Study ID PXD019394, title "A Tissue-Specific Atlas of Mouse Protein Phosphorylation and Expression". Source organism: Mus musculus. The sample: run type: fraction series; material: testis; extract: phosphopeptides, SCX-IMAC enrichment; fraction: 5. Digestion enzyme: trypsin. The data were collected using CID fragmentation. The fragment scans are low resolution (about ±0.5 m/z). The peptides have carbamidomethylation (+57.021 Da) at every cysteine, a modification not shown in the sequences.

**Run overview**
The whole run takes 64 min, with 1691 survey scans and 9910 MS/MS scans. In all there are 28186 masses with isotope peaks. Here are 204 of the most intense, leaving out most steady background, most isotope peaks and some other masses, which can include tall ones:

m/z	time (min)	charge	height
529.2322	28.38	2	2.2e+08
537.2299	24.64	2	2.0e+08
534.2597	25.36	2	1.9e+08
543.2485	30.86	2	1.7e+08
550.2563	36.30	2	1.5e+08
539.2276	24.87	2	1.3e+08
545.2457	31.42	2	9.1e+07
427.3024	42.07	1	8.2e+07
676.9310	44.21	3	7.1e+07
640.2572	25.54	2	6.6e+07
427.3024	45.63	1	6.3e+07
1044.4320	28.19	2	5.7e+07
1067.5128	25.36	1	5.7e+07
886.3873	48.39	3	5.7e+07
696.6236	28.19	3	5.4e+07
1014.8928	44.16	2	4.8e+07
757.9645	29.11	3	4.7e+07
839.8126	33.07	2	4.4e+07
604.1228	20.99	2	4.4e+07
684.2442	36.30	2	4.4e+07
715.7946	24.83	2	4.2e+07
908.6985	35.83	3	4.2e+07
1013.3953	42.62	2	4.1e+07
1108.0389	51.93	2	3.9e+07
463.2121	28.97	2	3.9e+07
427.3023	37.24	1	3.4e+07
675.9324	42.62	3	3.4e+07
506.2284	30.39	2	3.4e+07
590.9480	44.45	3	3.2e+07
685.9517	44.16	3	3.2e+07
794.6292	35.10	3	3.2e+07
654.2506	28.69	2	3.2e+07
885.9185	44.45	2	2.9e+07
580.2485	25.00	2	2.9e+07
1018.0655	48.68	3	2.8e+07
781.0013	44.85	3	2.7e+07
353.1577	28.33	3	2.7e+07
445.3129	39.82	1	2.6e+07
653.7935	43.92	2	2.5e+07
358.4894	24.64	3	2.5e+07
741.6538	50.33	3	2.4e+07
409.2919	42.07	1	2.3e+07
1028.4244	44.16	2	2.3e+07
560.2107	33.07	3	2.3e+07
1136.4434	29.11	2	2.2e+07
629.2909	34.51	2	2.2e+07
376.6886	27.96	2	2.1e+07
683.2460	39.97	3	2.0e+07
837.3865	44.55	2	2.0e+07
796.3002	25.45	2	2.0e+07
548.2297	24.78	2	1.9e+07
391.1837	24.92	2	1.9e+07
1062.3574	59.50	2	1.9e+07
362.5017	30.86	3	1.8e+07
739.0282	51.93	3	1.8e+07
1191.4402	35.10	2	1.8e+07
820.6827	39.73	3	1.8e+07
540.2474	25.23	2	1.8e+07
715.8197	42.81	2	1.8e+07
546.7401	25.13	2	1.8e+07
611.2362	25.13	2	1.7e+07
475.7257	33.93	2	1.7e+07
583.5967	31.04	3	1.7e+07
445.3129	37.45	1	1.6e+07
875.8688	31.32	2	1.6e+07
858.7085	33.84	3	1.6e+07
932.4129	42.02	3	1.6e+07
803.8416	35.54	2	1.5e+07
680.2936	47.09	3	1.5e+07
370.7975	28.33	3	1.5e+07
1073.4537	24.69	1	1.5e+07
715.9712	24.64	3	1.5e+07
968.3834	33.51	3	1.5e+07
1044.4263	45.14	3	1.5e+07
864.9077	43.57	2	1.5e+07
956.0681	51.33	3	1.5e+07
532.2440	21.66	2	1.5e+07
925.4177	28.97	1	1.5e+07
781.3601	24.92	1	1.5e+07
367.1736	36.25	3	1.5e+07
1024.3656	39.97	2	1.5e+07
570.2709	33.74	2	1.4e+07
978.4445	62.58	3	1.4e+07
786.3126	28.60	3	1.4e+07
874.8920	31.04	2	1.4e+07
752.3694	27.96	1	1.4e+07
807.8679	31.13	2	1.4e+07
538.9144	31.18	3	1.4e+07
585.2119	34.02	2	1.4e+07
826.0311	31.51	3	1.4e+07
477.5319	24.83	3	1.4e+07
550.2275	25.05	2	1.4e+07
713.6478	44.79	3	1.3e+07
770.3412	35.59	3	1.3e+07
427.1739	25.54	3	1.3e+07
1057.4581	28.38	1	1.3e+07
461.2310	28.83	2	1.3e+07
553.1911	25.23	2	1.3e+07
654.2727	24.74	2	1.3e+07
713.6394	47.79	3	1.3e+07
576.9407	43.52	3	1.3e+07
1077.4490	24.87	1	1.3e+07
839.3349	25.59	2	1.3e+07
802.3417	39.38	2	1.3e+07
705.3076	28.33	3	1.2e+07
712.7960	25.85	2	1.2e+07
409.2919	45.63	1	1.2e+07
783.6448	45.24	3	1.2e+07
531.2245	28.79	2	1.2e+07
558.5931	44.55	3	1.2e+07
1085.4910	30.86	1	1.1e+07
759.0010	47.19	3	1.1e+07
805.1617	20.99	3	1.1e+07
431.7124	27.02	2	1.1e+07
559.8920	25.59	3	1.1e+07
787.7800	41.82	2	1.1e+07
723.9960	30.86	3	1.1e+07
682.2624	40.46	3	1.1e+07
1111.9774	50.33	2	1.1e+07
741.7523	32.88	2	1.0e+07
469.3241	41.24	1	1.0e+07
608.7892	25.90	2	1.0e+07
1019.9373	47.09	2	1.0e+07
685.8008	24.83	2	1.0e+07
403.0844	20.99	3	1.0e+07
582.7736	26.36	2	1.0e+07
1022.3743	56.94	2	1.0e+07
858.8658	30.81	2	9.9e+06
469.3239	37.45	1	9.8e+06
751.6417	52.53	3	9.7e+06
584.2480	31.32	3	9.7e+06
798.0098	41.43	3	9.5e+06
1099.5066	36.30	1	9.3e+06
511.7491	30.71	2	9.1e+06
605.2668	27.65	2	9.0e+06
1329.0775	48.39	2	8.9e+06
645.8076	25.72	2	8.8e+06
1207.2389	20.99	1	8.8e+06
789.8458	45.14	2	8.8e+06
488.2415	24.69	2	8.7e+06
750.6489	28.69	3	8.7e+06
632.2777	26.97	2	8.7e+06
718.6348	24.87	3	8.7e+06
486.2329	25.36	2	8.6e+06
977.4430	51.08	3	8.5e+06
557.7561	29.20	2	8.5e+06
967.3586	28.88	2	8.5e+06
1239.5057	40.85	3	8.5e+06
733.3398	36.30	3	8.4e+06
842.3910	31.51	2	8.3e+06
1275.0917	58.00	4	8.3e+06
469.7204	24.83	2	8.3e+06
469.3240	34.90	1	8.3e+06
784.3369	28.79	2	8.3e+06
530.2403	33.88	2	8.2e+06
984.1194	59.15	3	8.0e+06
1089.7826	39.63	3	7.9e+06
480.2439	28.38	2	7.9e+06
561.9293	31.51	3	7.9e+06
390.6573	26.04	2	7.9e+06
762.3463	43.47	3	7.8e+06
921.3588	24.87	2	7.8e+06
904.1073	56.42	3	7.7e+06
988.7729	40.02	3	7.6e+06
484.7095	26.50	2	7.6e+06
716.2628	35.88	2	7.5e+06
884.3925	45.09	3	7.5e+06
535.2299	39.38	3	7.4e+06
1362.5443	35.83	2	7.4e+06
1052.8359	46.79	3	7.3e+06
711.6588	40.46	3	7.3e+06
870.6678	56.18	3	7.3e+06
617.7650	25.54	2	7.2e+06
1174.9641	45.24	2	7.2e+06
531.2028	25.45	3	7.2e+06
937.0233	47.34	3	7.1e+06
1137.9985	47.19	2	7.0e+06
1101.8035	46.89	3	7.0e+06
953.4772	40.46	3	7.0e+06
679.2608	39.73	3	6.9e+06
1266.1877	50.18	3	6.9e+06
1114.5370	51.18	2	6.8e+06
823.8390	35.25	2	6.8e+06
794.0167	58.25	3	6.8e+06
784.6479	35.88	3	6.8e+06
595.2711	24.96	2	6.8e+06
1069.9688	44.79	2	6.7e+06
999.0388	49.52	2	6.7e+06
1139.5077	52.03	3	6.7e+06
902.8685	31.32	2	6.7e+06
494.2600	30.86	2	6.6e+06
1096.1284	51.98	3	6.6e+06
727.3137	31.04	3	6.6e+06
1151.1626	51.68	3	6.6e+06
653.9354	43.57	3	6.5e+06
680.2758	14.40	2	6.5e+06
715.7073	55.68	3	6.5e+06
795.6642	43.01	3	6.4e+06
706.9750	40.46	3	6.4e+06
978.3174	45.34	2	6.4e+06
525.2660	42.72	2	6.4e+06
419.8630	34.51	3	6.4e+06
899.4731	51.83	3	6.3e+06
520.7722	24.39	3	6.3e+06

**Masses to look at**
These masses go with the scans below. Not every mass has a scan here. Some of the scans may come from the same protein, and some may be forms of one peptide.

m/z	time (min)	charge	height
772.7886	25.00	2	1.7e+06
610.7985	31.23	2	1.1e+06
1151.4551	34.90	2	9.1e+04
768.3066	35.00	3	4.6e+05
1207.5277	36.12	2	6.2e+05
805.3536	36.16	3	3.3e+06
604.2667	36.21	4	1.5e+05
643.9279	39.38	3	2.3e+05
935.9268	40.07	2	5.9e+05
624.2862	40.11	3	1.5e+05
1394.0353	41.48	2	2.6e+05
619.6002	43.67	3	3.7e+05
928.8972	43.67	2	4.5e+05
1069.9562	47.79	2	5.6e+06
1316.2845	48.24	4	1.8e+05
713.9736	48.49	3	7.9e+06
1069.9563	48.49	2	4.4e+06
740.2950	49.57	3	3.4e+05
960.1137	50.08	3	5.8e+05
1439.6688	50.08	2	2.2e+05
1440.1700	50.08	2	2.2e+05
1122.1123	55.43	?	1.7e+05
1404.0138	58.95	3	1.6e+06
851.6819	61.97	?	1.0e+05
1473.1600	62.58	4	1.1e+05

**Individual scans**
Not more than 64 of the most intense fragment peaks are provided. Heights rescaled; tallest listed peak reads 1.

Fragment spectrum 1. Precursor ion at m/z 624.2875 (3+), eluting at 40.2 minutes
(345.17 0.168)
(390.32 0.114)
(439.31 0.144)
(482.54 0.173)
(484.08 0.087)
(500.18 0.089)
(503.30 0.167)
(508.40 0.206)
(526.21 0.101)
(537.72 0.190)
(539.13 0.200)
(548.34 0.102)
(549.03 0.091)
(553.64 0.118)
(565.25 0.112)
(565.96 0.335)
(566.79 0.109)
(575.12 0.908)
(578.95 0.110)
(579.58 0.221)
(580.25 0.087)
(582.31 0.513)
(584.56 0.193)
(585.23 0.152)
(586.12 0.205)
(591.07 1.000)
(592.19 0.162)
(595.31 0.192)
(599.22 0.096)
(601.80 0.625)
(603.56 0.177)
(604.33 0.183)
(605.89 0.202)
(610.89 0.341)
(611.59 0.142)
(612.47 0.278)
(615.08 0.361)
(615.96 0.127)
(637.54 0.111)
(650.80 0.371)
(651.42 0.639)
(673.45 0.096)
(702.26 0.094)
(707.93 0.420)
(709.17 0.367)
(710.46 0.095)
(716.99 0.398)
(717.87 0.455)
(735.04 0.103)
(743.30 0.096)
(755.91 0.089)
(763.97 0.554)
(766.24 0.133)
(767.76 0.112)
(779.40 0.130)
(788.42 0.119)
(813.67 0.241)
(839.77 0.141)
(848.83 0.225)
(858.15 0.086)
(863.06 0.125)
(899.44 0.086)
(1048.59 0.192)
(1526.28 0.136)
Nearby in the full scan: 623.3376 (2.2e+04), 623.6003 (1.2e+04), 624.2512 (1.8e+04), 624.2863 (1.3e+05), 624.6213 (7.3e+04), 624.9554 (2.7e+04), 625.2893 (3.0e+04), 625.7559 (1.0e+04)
Peaks accounted for:
- 345.17: y3
- 390.32: y7(2+)
- 439.31: b4
- 508.40: y4
- 579.58: y5
- 582.31: b11(2+)
- 610.89: y11(2+)
- 651.42: b6
- 673.45: b13-18(2+)
- 716.99: y13(2+)
- 763.97: b14(2+)
- 779.40: y7
- 813.67: b15(2+)
- 848.83: b16(2+)
Best match: PEPDPDPDTQAEAYVAR (99%)

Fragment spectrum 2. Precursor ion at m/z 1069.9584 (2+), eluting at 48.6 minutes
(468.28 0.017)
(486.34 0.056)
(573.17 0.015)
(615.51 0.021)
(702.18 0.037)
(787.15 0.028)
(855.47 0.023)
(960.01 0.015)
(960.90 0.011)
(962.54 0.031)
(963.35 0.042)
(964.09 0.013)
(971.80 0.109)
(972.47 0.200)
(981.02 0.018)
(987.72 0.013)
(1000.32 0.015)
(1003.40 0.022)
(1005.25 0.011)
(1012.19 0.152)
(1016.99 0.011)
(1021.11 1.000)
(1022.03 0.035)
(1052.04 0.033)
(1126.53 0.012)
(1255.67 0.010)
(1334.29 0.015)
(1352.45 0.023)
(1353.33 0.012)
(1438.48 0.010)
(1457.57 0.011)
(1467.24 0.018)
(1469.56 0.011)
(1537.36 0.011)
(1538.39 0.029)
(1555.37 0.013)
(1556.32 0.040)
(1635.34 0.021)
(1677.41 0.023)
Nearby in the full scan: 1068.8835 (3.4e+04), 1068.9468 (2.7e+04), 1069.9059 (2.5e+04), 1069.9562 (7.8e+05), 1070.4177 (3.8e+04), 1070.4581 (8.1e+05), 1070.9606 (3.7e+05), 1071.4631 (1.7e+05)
Peaks accounted for:
- 486.34: y5
- 615.51: y6
- 702.18: y7
- 787.15: b7
- 855.47: y17-98(2+)
- 1000.32: b10-98
- 1021.11: parent-98(2+)
- 1352.45: y13
- 1353.33: y13 M+1
- 1635.34: b15-18
- 1677.41: y16-17
Best match: FALLQVDSGS(ph)GS(ph)DSEPGKGK (35%); or FALLQVDS(ph)GSGS(ph)DSEPGKGK (25%); or FALLQVDS(ph)GS(ph)GSDSEPGKGK (10%); or FALLQVDSGS(ph)GSDS(ph)EPGKGK (5%); or something unlisted (25%)
The fragments leave the site open.

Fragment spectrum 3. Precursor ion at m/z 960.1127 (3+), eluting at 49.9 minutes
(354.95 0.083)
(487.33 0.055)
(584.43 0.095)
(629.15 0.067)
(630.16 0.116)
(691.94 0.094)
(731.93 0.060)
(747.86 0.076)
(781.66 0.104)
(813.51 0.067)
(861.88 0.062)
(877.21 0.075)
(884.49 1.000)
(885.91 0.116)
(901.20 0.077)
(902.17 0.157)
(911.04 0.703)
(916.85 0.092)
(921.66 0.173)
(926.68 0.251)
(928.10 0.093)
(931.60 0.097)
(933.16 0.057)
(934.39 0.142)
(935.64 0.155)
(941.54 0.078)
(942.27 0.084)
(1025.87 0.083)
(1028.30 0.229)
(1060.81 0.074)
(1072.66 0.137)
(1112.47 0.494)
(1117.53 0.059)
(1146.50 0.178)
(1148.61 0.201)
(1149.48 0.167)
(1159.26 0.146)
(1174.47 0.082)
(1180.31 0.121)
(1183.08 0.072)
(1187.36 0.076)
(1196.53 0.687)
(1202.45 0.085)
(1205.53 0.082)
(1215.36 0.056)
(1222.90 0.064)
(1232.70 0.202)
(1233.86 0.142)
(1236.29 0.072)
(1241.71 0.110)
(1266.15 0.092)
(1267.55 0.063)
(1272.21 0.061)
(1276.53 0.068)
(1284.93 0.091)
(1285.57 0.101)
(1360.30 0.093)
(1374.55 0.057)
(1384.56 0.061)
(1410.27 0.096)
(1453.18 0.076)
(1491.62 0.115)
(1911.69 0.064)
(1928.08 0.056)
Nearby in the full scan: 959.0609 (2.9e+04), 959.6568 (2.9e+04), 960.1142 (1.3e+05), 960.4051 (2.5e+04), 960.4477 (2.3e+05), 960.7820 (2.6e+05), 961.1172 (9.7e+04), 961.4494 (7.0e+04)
Peaks accounted for:
- 487.33: b5
- 584.43: b6
- 630.16: y4
- 934.39: b11-17
- 941.54: y7-17
- 1028.30: y19(2+)
- 1112.47: y21(2+)
- 1117.53: a13
- 1196.53: y23(2+)
- 1202.45: b14
- 1374.55: y27(2+)
- 1491.62: y12
- 1928.08: y17
Best match: MGQAVPAPAGAPPGGQPDYSAAWAEYYR (90%)

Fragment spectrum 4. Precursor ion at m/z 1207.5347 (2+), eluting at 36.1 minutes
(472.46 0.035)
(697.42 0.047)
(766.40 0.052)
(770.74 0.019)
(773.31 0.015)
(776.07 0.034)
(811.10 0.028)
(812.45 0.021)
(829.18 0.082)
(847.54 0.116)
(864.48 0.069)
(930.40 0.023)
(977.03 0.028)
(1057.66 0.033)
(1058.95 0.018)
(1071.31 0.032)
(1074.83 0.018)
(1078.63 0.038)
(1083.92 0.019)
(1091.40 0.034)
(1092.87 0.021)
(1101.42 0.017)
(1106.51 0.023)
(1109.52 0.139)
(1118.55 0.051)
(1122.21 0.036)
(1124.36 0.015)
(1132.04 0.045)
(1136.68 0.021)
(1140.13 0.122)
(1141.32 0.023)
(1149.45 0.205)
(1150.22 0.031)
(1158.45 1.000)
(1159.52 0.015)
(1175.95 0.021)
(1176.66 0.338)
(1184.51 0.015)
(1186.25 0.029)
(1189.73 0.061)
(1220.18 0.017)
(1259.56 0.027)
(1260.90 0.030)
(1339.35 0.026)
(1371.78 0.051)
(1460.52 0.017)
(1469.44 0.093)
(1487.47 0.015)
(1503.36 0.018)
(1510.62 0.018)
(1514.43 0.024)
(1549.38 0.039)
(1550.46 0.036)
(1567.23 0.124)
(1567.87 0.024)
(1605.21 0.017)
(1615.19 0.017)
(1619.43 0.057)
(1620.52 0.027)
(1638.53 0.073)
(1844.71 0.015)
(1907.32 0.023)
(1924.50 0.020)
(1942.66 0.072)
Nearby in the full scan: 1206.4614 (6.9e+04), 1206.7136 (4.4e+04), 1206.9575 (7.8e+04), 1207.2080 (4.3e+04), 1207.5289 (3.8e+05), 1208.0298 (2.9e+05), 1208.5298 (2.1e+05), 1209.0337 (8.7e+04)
Peaks accounted for:
- 697.42: y6
- 766.40: y7-98
- 829.18: b8-18
- 847.54: b8
- 864.48: y7
- 1057.66: b10
- 1078.63: y10-98
- 1092.87: y19(2+)
- 1158.45: parent-98(2+)
- 1176.66: y10
- 1259.56: y11-98
- 1339.35: y11-18
- 1469.44: y13-98
- 1619.43: b15-98
- 1638.53: y14
- 1844.71: b17-98
- 1942.66: b17
Best match: TQESCGIAPLT(ph)PSQS(ph)PKPEAR (85%); or TQESCGIAPLTPS(ph)QS(ph)PKPEAR (5%)
The fragments leave the site open.

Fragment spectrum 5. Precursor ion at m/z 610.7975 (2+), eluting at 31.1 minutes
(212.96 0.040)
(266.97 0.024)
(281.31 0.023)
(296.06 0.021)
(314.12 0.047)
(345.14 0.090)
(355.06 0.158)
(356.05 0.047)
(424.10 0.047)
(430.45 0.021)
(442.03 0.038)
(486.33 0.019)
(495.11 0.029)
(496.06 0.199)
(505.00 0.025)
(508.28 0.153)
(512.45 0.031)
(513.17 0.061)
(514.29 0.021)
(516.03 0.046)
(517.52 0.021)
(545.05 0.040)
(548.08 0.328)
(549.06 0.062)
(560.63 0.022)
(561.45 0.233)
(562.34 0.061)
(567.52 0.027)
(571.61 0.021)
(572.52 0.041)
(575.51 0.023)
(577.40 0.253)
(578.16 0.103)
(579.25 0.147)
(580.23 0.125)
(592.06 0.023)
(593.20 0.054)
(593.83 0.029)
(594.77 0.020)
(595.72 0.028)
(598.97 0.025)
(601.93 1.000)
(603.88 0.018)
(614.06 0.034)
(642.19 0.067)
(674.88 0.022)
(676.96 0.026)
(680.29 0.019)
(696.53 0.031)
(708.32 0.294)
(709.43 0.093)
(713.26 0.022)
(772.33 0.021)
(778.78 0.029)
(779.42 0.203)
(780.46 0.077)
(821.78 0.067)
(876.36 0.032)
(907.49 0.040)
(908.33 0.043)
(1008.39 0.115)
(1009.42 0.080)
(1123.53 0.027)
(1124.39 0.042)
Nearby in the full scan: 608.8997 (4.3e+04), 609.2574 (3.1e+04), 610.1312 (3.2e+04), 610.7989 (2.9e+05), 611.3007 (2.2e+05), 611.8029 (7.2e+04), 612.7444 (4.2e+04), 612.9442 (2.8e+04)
Compared with scan 1, the neutral mass is about 650.26 Da lighter. The peaks in common include that scan's y3, y4, y5 and y7.
Peaks accounted for:
- 212.96: b2
- 296.06: b3-18
- 314.12: b3
- 345.14: y3
- 355.06: y6(2+)
- 424.10: b4-18
- 495.11: b5-18
- 496.06: b5-17
- 508.28: y4
- 513.17: b5
- 514.29: b5 M+1
- 579.25: y5
- 601.93: parent-18(2+)
- 642.19: b6
- 708.32: y6
- 709.43: y6 M+1
- 713.26: b7
- 779.42: y7
- 780.46: y7 M+1
- 876.36: b8
- 907.49: y8
- 1008.39: y9
- 1009.42: y9 M+1
- 1123.53: y10
Best match: PDTQAEAYVAR (99%)

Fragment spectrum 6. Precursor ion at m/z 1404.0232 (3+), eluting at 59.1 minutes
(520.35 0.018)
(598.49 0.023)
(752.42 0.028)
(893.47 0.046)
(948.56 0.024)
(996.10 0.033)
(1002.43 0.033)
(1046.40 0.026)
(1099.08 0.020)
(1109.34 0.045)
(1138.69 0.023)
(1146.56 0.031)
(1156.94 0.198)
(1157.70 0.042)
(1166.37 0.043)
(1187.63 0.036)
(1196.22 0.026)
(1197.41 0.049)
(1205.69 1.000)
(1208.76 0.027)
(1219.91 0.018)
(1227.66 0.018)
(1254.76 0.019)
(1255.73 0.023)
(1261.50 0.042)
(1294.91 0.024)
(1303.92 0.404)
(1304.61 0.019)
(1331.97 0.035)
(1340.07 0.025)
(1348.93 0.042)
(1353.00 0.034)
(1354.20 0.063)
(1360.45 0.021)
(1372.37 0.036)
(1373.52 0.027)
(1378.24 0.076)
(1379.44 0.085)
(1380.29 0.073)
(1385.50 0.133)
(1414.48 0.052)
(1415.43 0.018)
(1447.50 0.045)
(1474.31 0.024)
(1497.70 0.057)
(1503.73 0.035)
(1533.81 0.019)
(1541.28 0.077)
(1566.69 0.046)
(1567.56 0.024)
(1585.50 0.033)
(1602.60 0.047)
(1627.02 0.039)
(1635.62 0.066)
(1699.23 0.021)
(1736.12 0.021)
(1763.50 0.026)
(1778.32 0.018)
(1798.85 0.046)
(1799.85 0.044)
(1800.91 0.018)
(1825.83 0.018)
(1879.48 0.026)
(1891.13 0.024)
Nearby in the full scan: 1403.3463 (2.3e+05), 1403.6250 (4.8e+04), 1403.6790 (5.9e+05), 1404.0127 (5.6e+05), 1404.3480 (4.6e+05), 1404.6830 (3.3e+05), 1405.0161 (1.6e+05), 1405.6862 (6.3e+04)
Peaks accounted for:
- 1046.40: y9
- 1156.94: y21-98(2+)
- 1205.69: y21(2+)
- 1303.92: y23(2+)
- 1348.93: y25-98(2+)
- 1372.37: y12-18
- 1373.52: y12-18 M+1
- 1414.48: b14
- 1415.43: b14 M+1
- 1447.50: y26(2+)
- 1474.31: b28(2+)
- 1602.60: b16
- 1635.62: y30(2+)
- 1798.85: b18
- 1799.85: b18 M+1
- 1891.13: y35(2+)
Best match: EALNIIGDISTSTVSTPVPPPVDDTWLQN(deam)TSGHS(ph)PTPQR with an M+1 precursor (45%); or EALNIIGDISTSTVSTPVPPPVDDTWLQ(deam)NTSGHS(ph)PTPQR with an M+1 precursor (15%); or EALNIIGDISTSTVSTPVPPPVDDTWLQNTSGHS(ph)PTPQR with an M+2 precursor (15%); or something unlisted (25%)
The 1 Da shift has two readings: isotope or deamidation.

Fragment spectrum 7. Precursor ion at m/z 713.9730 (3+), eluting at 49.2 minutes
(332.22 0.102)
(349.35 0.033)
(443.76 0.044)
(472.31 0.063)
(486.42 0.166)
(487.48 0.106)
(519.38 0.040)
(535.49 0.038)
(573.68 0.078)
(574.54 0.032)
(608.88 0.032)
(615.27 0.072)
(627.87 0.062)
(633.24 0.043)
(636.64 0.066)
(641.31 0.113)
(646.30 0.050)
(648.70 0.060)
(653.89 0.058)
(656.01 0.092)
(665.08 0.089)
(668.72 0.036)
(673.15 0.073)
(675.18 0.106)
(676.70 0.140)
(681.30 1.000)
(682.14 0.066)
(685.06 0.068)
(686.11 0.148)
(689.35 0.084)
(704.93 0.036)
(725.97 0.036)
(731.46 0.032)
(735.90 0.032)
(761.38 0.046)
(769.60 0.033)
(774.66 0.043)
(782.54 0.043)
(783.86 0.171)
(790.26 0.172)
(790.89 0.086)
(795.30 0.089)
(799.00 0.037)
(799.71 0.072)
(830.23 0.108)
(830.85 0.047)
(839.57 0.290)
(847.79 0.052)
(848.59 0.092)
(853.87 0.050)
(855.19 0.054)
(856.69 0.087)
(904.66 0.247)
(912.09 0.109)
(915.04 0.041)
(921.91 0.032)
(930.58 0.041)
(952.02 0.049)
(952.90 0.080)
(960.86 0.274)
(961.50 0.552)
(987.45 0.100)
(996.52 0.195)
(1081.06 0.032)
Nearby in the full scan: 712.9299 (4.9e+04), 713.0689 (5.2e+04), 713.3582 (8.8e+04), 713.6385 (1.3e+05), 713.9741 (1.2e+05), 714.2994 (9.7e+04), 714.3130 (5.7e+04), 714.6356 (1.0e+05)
Peaks accounted for:
- 332.22: y3 or b3
- 443.76: y9-98(2+)
- 472.31: y10-98(2+)
- 486.42: y5
- 615.27: y6
- 627.87: y13-98(2+)
- 633.24: y12(2+)
- 641.31: y18(3+)
- 676.70: y13(2+)
- 681.30: parent-98(3+)
- 782.54: y7
- 783.86: y15(2+)
- 799.00: y16-98(2+)
- 847.79: y16(2+)
- 904.66: y17(2+) or b17(2+)
- 912.09: y18-98(2+)
- 960.86: y18(2+)
- 987.45: y19-18(2+)
- 996.52: y19(2+)
Best match: FALLQVDSGS(ph)GSDS(ph)EPGKGK with an M+1 precursor (35%); or FALLQVDSGS(ph)GS(ph)DSEPGKGK with an M+1 precursor (25%); or FALLQVDS(ph)GSGSDS(ph)EPGKGK with an M+1 precursor (15%); or FALLQVDS(ph)GSGS(ph)DSEPGKGK with an M+1 precursor (10%)
The fragments leave the site open.

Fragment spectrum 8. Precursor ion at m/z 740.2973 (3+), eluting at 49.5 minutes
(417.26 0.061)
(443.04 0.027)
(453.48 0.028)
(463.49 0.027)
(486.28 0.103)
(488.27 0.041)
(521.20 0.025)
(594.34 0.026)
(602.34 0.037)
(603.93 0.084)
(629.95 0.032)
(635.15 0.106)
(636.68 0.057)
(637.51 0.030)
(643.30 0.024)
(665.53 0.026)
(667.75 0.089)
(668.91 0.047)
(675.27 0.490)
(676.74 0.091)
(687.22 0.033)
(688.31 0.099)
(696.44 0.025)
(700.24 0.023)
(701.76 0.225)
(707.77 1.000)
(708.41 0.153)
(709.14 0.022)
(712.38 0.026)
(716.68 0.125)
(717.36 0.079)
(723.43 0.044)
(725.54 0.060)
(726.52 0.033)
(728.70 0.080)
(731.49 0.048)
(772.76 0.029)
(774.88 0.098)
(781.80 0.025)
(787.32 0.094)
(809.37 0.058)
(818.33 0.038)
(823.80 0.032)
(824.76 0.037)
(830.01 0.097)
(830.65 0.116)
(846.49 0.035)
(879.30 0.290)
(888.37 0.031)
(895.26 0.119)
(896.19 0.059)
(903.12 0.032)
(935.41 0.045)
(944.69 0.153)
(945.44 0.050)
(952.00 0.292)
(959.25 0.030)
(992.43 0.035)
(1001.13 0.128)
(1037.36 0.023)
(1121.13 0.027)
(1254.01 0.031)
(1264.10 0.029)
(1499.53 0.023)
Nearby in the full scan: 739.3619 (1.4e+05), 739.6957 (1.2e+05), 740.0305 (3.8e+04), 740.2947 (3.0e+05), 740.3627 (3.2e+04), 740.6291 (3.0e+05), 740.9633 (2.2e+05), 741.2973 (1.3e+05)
Peaks accounted for:
- 486.28: y5
- 521.20: y10(2+)
- 635.15: y18-98(3+)
- 667.75: y13-98(2+) or y18(3+)
- 707.77: parent-98(3+)
- 716.68: y13(2+)
- 725.54: y14-98(2+)
- 787.32: b7
- 818.33: b15-98(2+)
- 823.80: y15(2+)
- 895.26: b17-98(2+) or y17-98(2+)
- 944.69: y17(2+) or b17(2+)
- 952.00: y18-98(2+)
- 959.25: b18-98(2+)
- 1001.13: y18(2+)
Best match: FALLQVDS(ph)GS(ph)GSDS(ph)EPGKGK (35%); or FALLQVDS(ph)GS(ph)GS(ph)DSEPGKGK (35%); or FALLQVDS(ph)GSGS(ph)DS(ph)EPGKGK (15%); or FALLQVDSGS(ph)GS(ph)DS(ph)EPGKGK (5%)
The fragments leave the site open.

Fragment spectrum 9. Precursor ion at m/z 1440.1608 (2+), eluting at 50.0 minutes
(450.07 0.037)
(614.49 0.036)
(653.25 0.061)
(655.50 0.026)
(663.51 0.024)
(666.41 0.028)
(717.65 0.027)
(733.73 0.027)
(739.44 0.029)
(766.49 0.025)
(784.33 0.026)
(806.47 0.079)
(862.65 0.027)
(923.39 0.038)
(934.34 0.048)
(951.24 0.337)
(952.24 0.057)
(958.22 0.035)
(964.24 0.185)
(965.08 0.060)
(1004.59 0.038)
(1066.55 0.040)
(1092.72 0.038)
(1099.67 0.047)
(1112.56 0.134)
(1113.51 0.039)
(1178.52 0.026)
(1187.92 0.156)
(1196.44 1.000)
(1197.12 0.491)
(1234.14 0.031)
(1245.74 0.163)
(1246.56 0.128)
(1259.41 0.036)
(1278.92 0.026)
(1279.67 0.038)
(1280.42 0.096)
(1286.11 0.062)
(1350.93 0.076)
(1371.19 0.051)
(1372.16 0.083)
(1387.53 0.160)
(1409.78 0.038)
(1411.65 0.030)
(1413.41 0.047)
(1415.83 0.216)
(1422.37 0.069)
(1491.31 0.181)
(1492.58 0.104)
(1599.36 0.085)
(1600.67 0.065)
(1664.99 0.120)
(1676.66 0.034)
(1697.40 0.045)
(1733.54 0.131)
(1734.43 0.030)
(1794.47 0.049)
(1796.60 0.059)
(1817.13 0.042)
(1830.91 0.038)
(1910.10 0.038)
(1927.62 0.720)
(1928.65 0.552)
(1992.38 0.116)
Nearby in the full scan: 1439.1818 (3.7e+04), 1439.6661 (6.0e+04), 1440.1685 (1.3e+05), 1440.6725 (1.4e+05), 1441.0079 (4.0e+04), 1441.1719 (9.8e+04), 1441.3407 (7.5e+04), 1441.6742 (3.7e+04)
Peaks accounted for:
- 923.39: a11
- 934.34: b11-17
- 951.24: b11
- 952.24: b11 M+1
- 958.22: y7
- 964.24: y17(2+)
- 1112.56: y21(2+)
- 1187.92: y23-18(2+) or y23-17(2+)
- 1196.44: y23(2+)
- 1245.74: y24(2+)
- 1259.41: b15
- 1387.53: b16
- 1491.31: y12
- 1599.36: b18
- 1676.66: y14
- 1733.54: y15
- 1734.43: y15 M+1
- 1927.62: y17
- 1928.65: y17 M+1
Best match: MGQAVPAPAGAPPGGQPDYSAAWAEYYR with an M+1 precursor (85%); or something unlisted (15%)

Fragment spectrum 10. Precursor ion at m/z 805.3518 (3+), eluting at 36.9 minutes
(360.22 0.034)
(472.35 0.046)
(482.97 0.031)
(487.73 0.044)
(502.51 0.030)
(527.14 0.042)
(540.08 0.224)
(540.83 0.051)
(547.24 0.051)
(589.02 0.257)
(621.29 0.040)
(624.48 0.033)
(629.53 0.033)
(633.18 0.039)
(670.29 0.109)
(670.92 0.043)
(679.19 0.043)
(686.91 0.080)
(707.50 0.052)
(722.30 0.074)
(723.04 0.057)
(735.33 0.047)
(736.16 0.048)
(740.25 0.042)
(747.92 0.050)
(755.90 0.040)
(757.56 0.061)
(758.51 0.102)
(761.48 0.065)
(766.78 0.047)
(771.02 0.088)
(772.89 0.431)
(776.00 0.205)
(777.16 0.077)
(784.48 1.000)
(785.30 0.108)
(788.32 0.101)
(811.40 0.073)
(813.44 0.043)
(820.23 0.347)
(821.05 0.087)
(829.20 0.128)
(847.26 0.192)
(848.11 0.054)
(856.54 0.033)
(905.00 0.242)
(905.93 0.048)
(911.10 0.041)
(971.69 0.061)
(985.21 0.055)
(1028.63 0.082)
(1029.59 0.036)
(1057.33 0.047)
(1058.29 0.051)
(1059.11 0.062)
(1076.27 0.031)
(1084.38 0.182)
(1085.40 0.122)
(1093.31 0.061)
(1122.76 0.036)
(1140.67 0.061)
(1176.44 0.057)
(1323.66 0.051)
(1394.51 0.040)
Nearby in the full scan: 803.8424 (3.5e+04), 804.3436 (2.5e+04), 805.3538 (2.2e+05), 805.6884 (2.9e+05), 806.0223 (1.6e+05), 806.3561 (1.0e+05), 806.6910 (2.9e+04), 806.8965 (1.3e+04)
Peaks accounted for:
- 472.35: y4
- 540.08: y10-98(2+) or y9(2+)
- 589.02: y10(2+)
- 670.29: y11-18(2+)
- 686.91: y12-98(2+)
- 735.33: y13-98(2+)
- 758.51: b7-18
- 771.02: y14-98(2+)
- 772.89: parent-98(3+)
- 784.48: y13(2+)
- 820.23: y14(2+)
- 829.20: b8-18
- 847.26: b8
- 848.11: b8 M+1
- 905.00: y16(2+)
- 971.69: b18-98(2+)
- 985.21: y17(2+)
- 1028.63: y18(2+)
- 1140.67: b11-98
- 1176.44: y10
Best match: TQESCGIAPLT(ph)PSQS(ph)PKPEAR (95%)

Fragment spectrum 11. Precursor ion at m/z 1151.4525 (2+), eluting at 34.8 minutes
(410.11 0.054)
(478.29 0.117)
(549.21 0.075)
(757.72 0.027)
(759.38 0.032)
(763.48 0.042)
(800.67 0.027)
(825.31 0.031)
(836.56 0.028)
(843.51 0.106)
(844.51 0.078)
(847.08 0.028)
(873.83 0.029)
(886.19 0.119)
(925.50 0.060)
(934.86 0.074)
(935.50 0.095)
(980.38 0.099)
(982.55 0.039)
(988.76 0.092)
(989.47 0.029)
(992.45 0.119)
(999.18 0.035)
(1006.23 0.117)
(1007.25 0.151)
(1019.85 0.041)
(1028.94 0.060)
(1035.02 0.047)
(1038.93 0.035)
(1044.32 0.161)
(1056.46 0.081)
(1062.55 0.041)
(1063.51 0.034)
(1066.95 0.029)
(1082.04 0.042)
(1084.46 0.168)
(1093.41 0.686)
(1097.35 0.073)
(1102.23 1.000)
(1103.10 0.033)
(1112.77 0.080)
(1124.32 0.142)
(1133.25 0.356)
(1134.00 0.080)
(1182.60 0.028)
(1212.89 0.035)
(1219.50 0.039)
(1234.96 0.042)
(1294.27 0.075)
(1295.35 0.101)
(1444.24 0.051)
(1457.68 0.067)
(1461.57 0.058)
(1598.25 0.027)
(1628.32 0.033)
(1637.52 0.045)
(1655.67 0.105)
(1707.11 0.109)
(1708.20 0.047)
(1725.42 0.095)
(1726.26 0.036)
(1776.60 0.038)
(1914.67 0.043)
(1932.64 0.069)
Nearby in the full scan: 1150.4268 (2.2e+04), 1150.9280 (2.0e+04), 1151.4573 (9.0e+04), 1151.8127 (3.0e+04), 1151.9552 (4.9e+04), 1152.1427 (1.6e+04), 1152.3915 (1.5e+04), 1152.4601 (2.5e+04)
Peaks accounted for:
- 549.21: b6-98
- 925.50: y8-17
- 980.38: y18(2+) or y19-98(2+)
- 1028.94: y19(2+)
- 1066.95: y21-98(2+)
- 1084.46: y9-18
- 1182.60: b13-18
- 1655.67: y16
- 1776.60: b18
- 1932.64: b20-98
Best match: ASSPHS(ph)PPGAGSSCTAMISS(ph)PR (50%); or ASSPHS(ph)PPGAGSSCTAMIS(ph)SPR (10%); or ASS(ph)PHSPPGAGSSCTAMISS(ph)PR (5%); or something unlisted (35%)
The fragments leave the site open.

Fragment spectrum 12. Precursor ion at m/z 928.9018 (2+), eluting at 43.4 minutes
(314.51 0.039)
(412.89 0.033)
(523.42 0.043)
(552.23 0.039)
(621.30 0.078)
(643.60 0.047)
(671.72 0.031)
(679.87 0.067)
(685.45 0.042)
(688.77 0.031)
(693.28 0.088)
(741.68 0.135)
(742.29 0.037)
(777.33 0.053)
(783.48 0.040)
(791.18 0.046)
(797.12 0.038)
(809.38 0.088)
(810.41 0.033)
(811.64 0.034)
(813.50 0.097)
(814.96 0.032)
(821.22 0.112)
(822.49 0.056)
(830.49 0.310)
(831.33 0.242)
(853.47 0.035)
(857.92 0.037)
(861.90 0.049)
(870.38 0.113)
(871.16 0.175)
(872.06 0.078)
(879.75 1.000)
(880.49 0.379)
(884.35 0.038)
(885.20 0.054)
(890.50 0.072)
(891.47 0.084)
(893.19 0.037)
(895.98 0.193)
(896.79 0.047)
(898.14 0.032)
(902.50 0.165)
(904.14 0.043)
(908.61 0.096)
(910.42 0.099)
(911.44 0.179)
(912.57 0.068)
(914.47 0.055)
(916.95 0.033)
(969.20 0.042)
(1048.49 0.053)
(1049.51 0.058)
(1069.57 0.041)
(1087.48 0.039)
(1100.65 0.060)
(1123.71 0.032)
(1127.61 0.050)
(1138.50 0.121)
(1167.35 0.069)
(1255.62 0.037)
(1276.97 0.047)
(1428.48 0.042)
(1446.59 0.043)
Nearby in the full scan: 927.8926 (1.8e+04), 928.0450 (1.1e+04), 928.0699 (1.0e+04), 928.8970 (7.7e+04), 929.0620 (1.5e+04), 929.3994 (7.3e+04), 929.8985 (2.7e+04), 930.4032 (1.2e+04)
Peaks accounted for:
- 523.42: y5-98
- 621.30: y5
- 693.28: y11(2+) or y12-98(2+)
- 741.68: y12(2+)
- 777.33: y13(2+)
- 809.38: b8
- 810.41: b8 M+1
- 821.22: y14(2+)
- 853.47: y7-98
- 879.75: parent-98(2+)
- 1048.49: y8
- 1069.57: b10
- 1087.48: y9-98
- 1138.50: b11-98
- 1167.35: y9-18
- 1428.48: b13-18
- 1446.59: b13
Best match: SESAPSLHPYS(ph)PLS(ph)PK (98%)

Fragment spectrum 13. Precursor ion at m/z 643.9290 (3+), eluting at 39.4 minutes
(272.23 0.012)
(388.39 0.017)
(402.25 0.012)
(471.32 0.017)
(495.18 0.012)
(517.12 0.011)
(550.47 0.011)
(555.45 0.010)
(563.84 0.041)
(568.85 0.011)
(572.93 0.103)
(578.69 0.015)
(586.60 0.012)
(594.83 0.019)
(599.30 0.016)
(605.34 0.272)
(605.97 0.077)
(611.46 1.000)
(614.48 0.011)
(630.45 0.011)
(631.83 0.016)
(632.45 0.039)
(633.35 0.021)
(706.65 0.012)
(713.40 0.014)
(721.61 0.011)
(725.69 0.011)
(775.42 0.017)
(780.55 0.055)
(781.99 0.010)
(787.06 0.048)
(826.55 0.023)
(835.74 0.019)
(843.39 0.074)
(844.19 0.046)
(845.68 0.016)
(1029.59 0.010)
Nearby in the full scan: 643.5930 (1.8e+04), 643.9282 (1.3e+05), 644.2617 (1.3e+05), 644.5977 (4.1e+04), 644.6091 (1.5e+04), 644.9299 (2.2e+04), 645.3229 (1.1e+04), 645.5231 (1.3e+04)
Peaks accounted for:
- 563.84: y9(2+)
- 611.46: parent-98(3+)
- 787.06: b14-98(2+)
- 843.39: b15-98(2+)
Best match: LDHALSS(ph)PSS(ph)PCEEIK (55%); or LDHALS(ph)SPSS(ph)PCEEIK (25%); or LDHALSS(ph)PS(ph)SPCEEIK (10%)
The fragments leave the site open.

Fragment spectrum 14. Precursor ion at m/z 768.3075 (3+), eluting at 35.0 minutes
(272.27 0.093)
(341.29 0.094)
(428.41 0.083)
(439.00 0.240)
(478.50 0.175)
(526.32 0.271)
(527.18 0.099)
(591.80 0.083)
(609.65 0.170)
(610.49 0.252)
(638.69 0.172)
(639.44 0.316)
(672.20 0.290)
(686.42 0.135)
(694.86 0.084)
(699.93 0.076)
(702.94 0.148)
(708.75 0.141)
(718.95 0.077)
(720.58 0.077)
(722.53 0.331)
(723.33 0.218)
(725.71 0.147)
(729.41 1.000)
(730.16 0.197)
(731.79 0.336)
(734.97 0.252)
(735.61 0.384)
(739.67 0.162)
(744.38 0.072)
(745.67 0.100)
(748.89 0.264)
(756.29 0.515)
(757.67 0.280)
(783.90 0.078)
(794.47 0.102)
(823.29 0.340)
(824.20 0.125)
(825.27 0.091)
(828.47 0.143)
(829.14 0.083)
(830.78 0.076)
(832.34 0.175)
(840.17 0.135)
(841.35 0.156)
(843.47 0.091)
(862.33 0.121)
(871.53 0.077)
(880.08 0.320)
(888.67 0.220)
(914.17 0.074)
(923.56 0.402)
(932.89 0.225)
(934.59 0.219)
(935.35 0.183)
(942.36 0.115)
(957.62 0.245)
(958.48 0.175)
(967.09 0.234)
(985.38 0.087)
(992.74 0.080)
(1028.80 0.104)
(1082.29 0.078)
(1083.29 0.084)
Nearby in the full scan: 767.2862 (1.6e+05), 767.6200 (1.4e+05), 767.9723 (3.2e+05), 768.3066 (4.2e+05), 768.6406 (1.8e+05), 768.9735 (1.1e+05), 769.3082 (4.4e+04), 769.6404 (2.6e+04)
Peaks accounted for:
- 272.27: y2
- 341.29: y3-98
- 428.41: y4-98
- 526.32: y4
- 527.18: y4 M+1
- 639.44: y5
- 702.94: y13(2+)
- 722.53: b15-18(2+) or y14-18(2+)
- 735.61: parent-98(3+)
- 744.38: b7
- 828.47: y16(2+)
- 832.34: b17(2+)
- 840.17: b18-98(2+)
- 841.35: b8 or y7
- 871.53: b10-98
- 880.08: b18-18(2+)
- 923.56: b19-18(2+)
- 942.36: y8
- 967.09: b20-98(2+)
Best match: ASSPHS(ph)PPGAGSSCTAMISS(ph)PR with an M+1 precursor (65%); or ASS(ph)PHSPPGAGSSCTAMISS(ph)PR with an M+1 precursor (15%); or ASSPHS(ph)PPGAGSSCTAMIS(ph)SPR with an M+1 precursor (5%)
The fragments leave the site open.

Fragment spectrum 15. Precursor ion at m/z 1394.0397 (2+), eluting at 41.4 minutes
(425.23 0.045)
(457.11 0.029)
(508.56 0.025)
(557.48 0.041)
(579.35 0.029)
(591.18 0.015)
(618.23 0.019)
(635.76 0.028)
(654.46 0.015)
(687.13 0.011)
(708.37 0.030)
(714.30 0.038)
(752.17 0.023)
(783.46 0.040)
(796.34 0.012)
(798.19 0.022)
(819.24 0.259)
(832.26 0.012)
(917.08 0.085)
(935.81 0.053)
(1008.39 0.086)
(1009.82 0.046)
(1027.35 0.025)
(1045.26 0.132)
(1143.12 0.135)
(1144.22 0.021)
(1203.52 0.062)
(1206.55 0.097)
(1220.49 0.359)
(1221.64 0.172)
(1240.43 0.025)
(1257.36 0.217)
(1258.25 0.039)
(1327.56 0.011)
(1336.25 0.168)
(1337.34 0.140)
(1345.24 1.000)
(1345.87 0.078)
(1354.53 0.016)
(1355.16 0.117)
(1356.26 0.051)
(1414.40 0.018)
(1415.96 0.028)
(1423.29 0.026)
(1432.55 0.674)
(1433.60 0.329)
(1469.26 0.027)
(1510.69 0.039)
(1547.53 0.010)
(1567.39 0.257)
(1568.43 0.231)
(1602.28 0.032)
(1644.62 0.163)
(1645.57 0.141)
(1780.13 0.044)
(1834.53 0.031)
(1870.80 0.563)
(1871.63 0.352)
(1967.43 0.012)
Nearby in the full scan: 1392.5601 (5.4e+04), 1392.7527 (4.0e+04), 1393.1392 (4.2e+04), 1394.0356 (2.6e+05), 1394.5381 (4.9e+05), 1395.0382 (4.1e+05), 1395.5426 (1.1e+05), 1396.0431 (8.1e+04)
Relative to scan 1, this peptide measures about 916.22 Da heavier. The peaks in common include scan 1's y5. Moved by the same mass: that scan's b4 to 1355.16 (b11 here), b6 to 1567.39 (b13 here).
Peaks accounted for:
- 457.11: b3
- 579.35: y5
- 708.37: y6
- 819.24: b7-98
- 917.08: b7
- 935.81: y17(2+)
- 1008.39: y9
- 1045.26: b9-98
- 1143.12: b9
- 1144.22: b9 M+1
- 1203.52: y11-17
- 1220.49: y11
- 1221.64: y11 M+1
- 1240.43: b10
- 1257.36: b11-98
- 1258.25: b11-98 M+1
- 1345.24: parent-98(2+)
- 1355.16: b11
- 1356.26: b11 M+1
- 1432.55: y13
- 1433.60: y13 M+1
- 1469.26: b13-98
- 1567.39: b13
- 1568.43: b13 M+1
- 1644.62: y15
- 1645.57: y15 M+1
- 1870.80: y17
- 1871.63: y17 M+1
Best match: S(ph)CEEESDPEPDPDPDTQAEAYVAR (70%); or SCEEES(ph)DPEPDPDPDTQAEAYVAR (20%)
The fragments leave the site open.

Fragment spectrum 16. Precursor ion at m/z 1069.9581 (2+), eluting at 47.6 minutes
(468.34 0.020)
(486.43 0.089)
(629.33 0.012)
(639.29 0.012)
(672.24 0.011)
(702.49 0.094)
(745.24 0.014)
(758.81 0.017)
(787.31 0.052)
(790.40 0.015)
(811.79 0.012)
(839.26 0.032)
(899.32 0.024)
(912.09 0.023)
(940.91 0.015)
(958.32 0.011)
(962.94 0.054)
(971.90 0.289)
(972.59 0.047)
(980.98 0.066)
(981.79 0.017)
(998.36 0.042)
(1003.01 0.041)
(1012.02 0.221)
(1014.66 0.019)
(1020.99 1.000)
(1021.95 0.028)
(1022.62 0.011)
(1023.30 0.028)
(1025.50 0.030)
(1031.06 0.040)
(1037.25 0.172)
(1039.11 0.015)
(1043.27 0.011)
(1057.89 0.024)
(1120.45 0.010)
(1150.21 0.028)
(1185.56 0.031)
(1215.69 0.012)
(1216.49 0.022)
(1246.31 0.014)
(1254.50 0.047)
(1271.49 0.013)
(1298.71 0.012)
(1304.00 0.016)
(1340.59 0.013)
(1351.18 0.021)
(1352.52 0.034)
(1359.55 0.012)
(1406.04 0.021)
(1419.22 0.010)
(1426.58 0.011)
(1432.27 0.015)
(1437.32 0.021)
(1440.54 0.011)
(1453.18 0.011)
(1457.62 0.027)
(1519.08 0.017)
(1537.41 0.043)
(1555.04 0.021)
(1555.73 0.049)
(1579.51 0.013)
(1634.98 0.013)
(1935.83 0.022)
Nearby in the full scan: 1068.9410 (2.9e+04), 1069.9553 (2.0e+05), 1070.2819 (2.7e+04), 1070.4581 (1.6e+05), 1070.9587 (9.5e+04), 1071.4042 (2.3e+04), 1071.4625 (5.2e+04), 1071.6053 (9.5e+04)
Peaks accounted for:
- 468.34: y5-18
- 486.43: y5
- 702.49: y7
- 912.09: y18-98(2+)
- 1020.99: parent-98(2+)
- 1185.56: y12
- 1254.50: y13-98
- 1352.52: y13
- 1426.58: b14-98
- 1555.73: b15-98
- 1935.83: b18
Best match: FALLQVDS(ph)GSGS(ph)DSEPGKGK (45%); or FALLQVDS(ph)GS(ph)GSDSEPGKGK (25%); or FALLQVDSGS(ph)GS(ph)DSEPGKGK (10%); or FALLQVDS(ph)GSGSDS(ph)EPGKGK (5%); or something unlisted (15%)
The fragments leave the site open.

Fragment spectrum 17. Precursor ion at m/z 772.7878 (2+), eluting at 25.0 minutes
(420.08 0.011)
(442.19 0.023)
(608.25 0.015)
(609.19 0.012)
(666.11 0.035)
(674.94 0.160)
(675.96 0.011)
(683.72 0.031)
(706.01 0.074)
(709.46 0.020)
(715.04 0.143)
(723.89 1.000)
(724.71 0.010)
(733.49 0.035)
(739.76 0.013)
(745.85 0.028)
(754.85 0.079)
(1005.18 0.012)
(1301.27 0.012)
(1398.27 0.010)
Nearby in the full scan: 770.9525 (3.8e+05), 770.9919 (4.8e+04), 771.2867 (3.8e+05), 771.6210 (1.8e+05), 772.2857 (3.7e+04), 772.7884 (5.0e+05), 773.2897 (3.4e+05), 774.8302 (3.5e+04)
Peaks accounted for:
- 442.19: b4-98
- 609.19: b5-98
- 723.89: parent-98(2+)
- 1398.27: b12
Best match: SRS(ph)ES(ph)ETSTMAAK (65%); or S(ph)RSES(ph)ETSTMAAK (25%)
The fragments leave the site open.

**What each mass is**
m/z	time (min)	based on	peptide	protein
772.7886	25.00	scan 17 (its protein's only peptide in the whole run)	SRS(ph)ES(ph)ETSTMAAK (site uncertain)	Ark2n (rests on one peptide)
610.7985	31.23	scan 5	PDTQAEAYVAR	Fbxw9
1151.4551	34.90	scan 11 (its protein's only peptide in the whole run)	ASSPHS(ph)PPGAGSSCTAMISS(ph)PR (uncertain)	Magea10, if the peptide is right (rests on one peptide)
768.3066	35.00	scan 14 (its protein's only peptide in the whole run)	ASSPHS(ph)PPGAGSSCTAMISS(ph)PR with an M+1 precursor (site uncertain)	Magea10 (rests on one peptide)
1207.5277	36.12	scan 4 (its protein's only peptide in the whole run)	TQESCGIAPLT(ph)PSQS(ph)PKPEAR (site uncertain)	Hspa12b (rests on one peptide)
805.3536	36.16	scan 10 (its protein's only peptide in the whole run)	TQESCGIAPLT(ph)PSQS(ph)PKPEAR	Hspa12b (rests on one peptide)
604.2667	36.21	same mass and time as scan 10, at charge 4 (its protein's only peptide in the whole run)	TQESCGIAPLT(ph)PSQS(ph)PKPEAR	Hspa12b (rests on one peptide)
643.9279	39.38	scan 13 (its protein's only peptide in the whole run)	LDHALSS(ph)PSS(ph)PCEEIK (site uncertain)	Phyhipl (rests on one peptide)
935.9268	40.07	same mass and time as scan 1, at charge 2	PEPDPDPDTQAEAYVAR	Fbxw9
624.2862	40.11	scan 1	PEPDPDPDTQAEAYVAR	Fbxw9
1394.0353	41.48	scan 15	S(ph)CEEESDPEPDPDPDTQAEAYVAR (site uncertain)	Fbxw9
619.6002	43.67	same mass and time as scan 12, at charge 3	SESAPSLHPYS(ph)PLS(ph)PK	Ppp1r13l
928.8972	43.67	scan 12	SESAPSLHPYS(ph)PLS(ph)PK	Ppp1r13l
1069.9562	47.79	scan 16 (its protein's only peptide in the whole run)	FALLQVDS(ph)GSGS(ph)DSEPGKGK (site uncertain)	Gkap1 (rests on one peptide)
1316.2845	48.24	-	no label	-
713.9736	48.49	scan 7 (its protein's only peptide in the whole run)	FALLQVDSGS(ph)GSDS(ph)EPGKGK with an M+1 precursor (site uncertain)	Gkap1 (rests on one peptide)
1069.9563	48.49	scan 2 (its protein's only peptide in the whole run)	FALLQVDSGS(ph)GS(ph)DSEPGKGK (only a guess)	Gkap1, if the peptide is right (rests on one peptide)
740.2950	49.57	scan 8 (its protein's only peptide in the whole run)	FALLQVDS(ph)GS(ph)GSDS(ph)EPGKGK (site uncertain)	Gkap1 (rests on one peptide)
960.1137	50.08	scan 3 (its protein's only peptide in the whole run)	MGQAVPAPAGAPPGGQPDYSAAWAEYYR	Fubp1 (rests on one peptide)
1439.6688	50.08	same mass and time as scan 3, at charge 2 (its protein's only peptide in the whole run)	MGQAVPAPAGAPPGGQPDYSAAWAEYYR	Fubp1 (rests on one peptide)
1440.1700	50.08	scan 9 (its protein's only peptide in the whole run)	MGQAVPAPAGAPPGGQPDYSAAWAEYYR with an M+1 precursor	Fubp1 (rests on one peptide)
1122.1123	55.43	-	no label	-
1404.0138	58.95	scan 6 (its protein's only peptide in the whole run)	EALNIIGDISTSTVSTPVPPPVDDTWLQN(deam)TSGHS(ph)PTPQR with an M+1 precursor (only a guess)	Dnm2, if the peptide is right (rests on one peptide)
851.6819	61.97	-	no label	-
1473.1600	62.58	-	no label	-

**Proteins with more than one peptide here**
- Scans 1, 5 and 15: 3 peptides of F-box/WD repeat-containing protein 9 (Fbxw9, F8VPX2). These scans cover residues 13-36 of its 458 residues.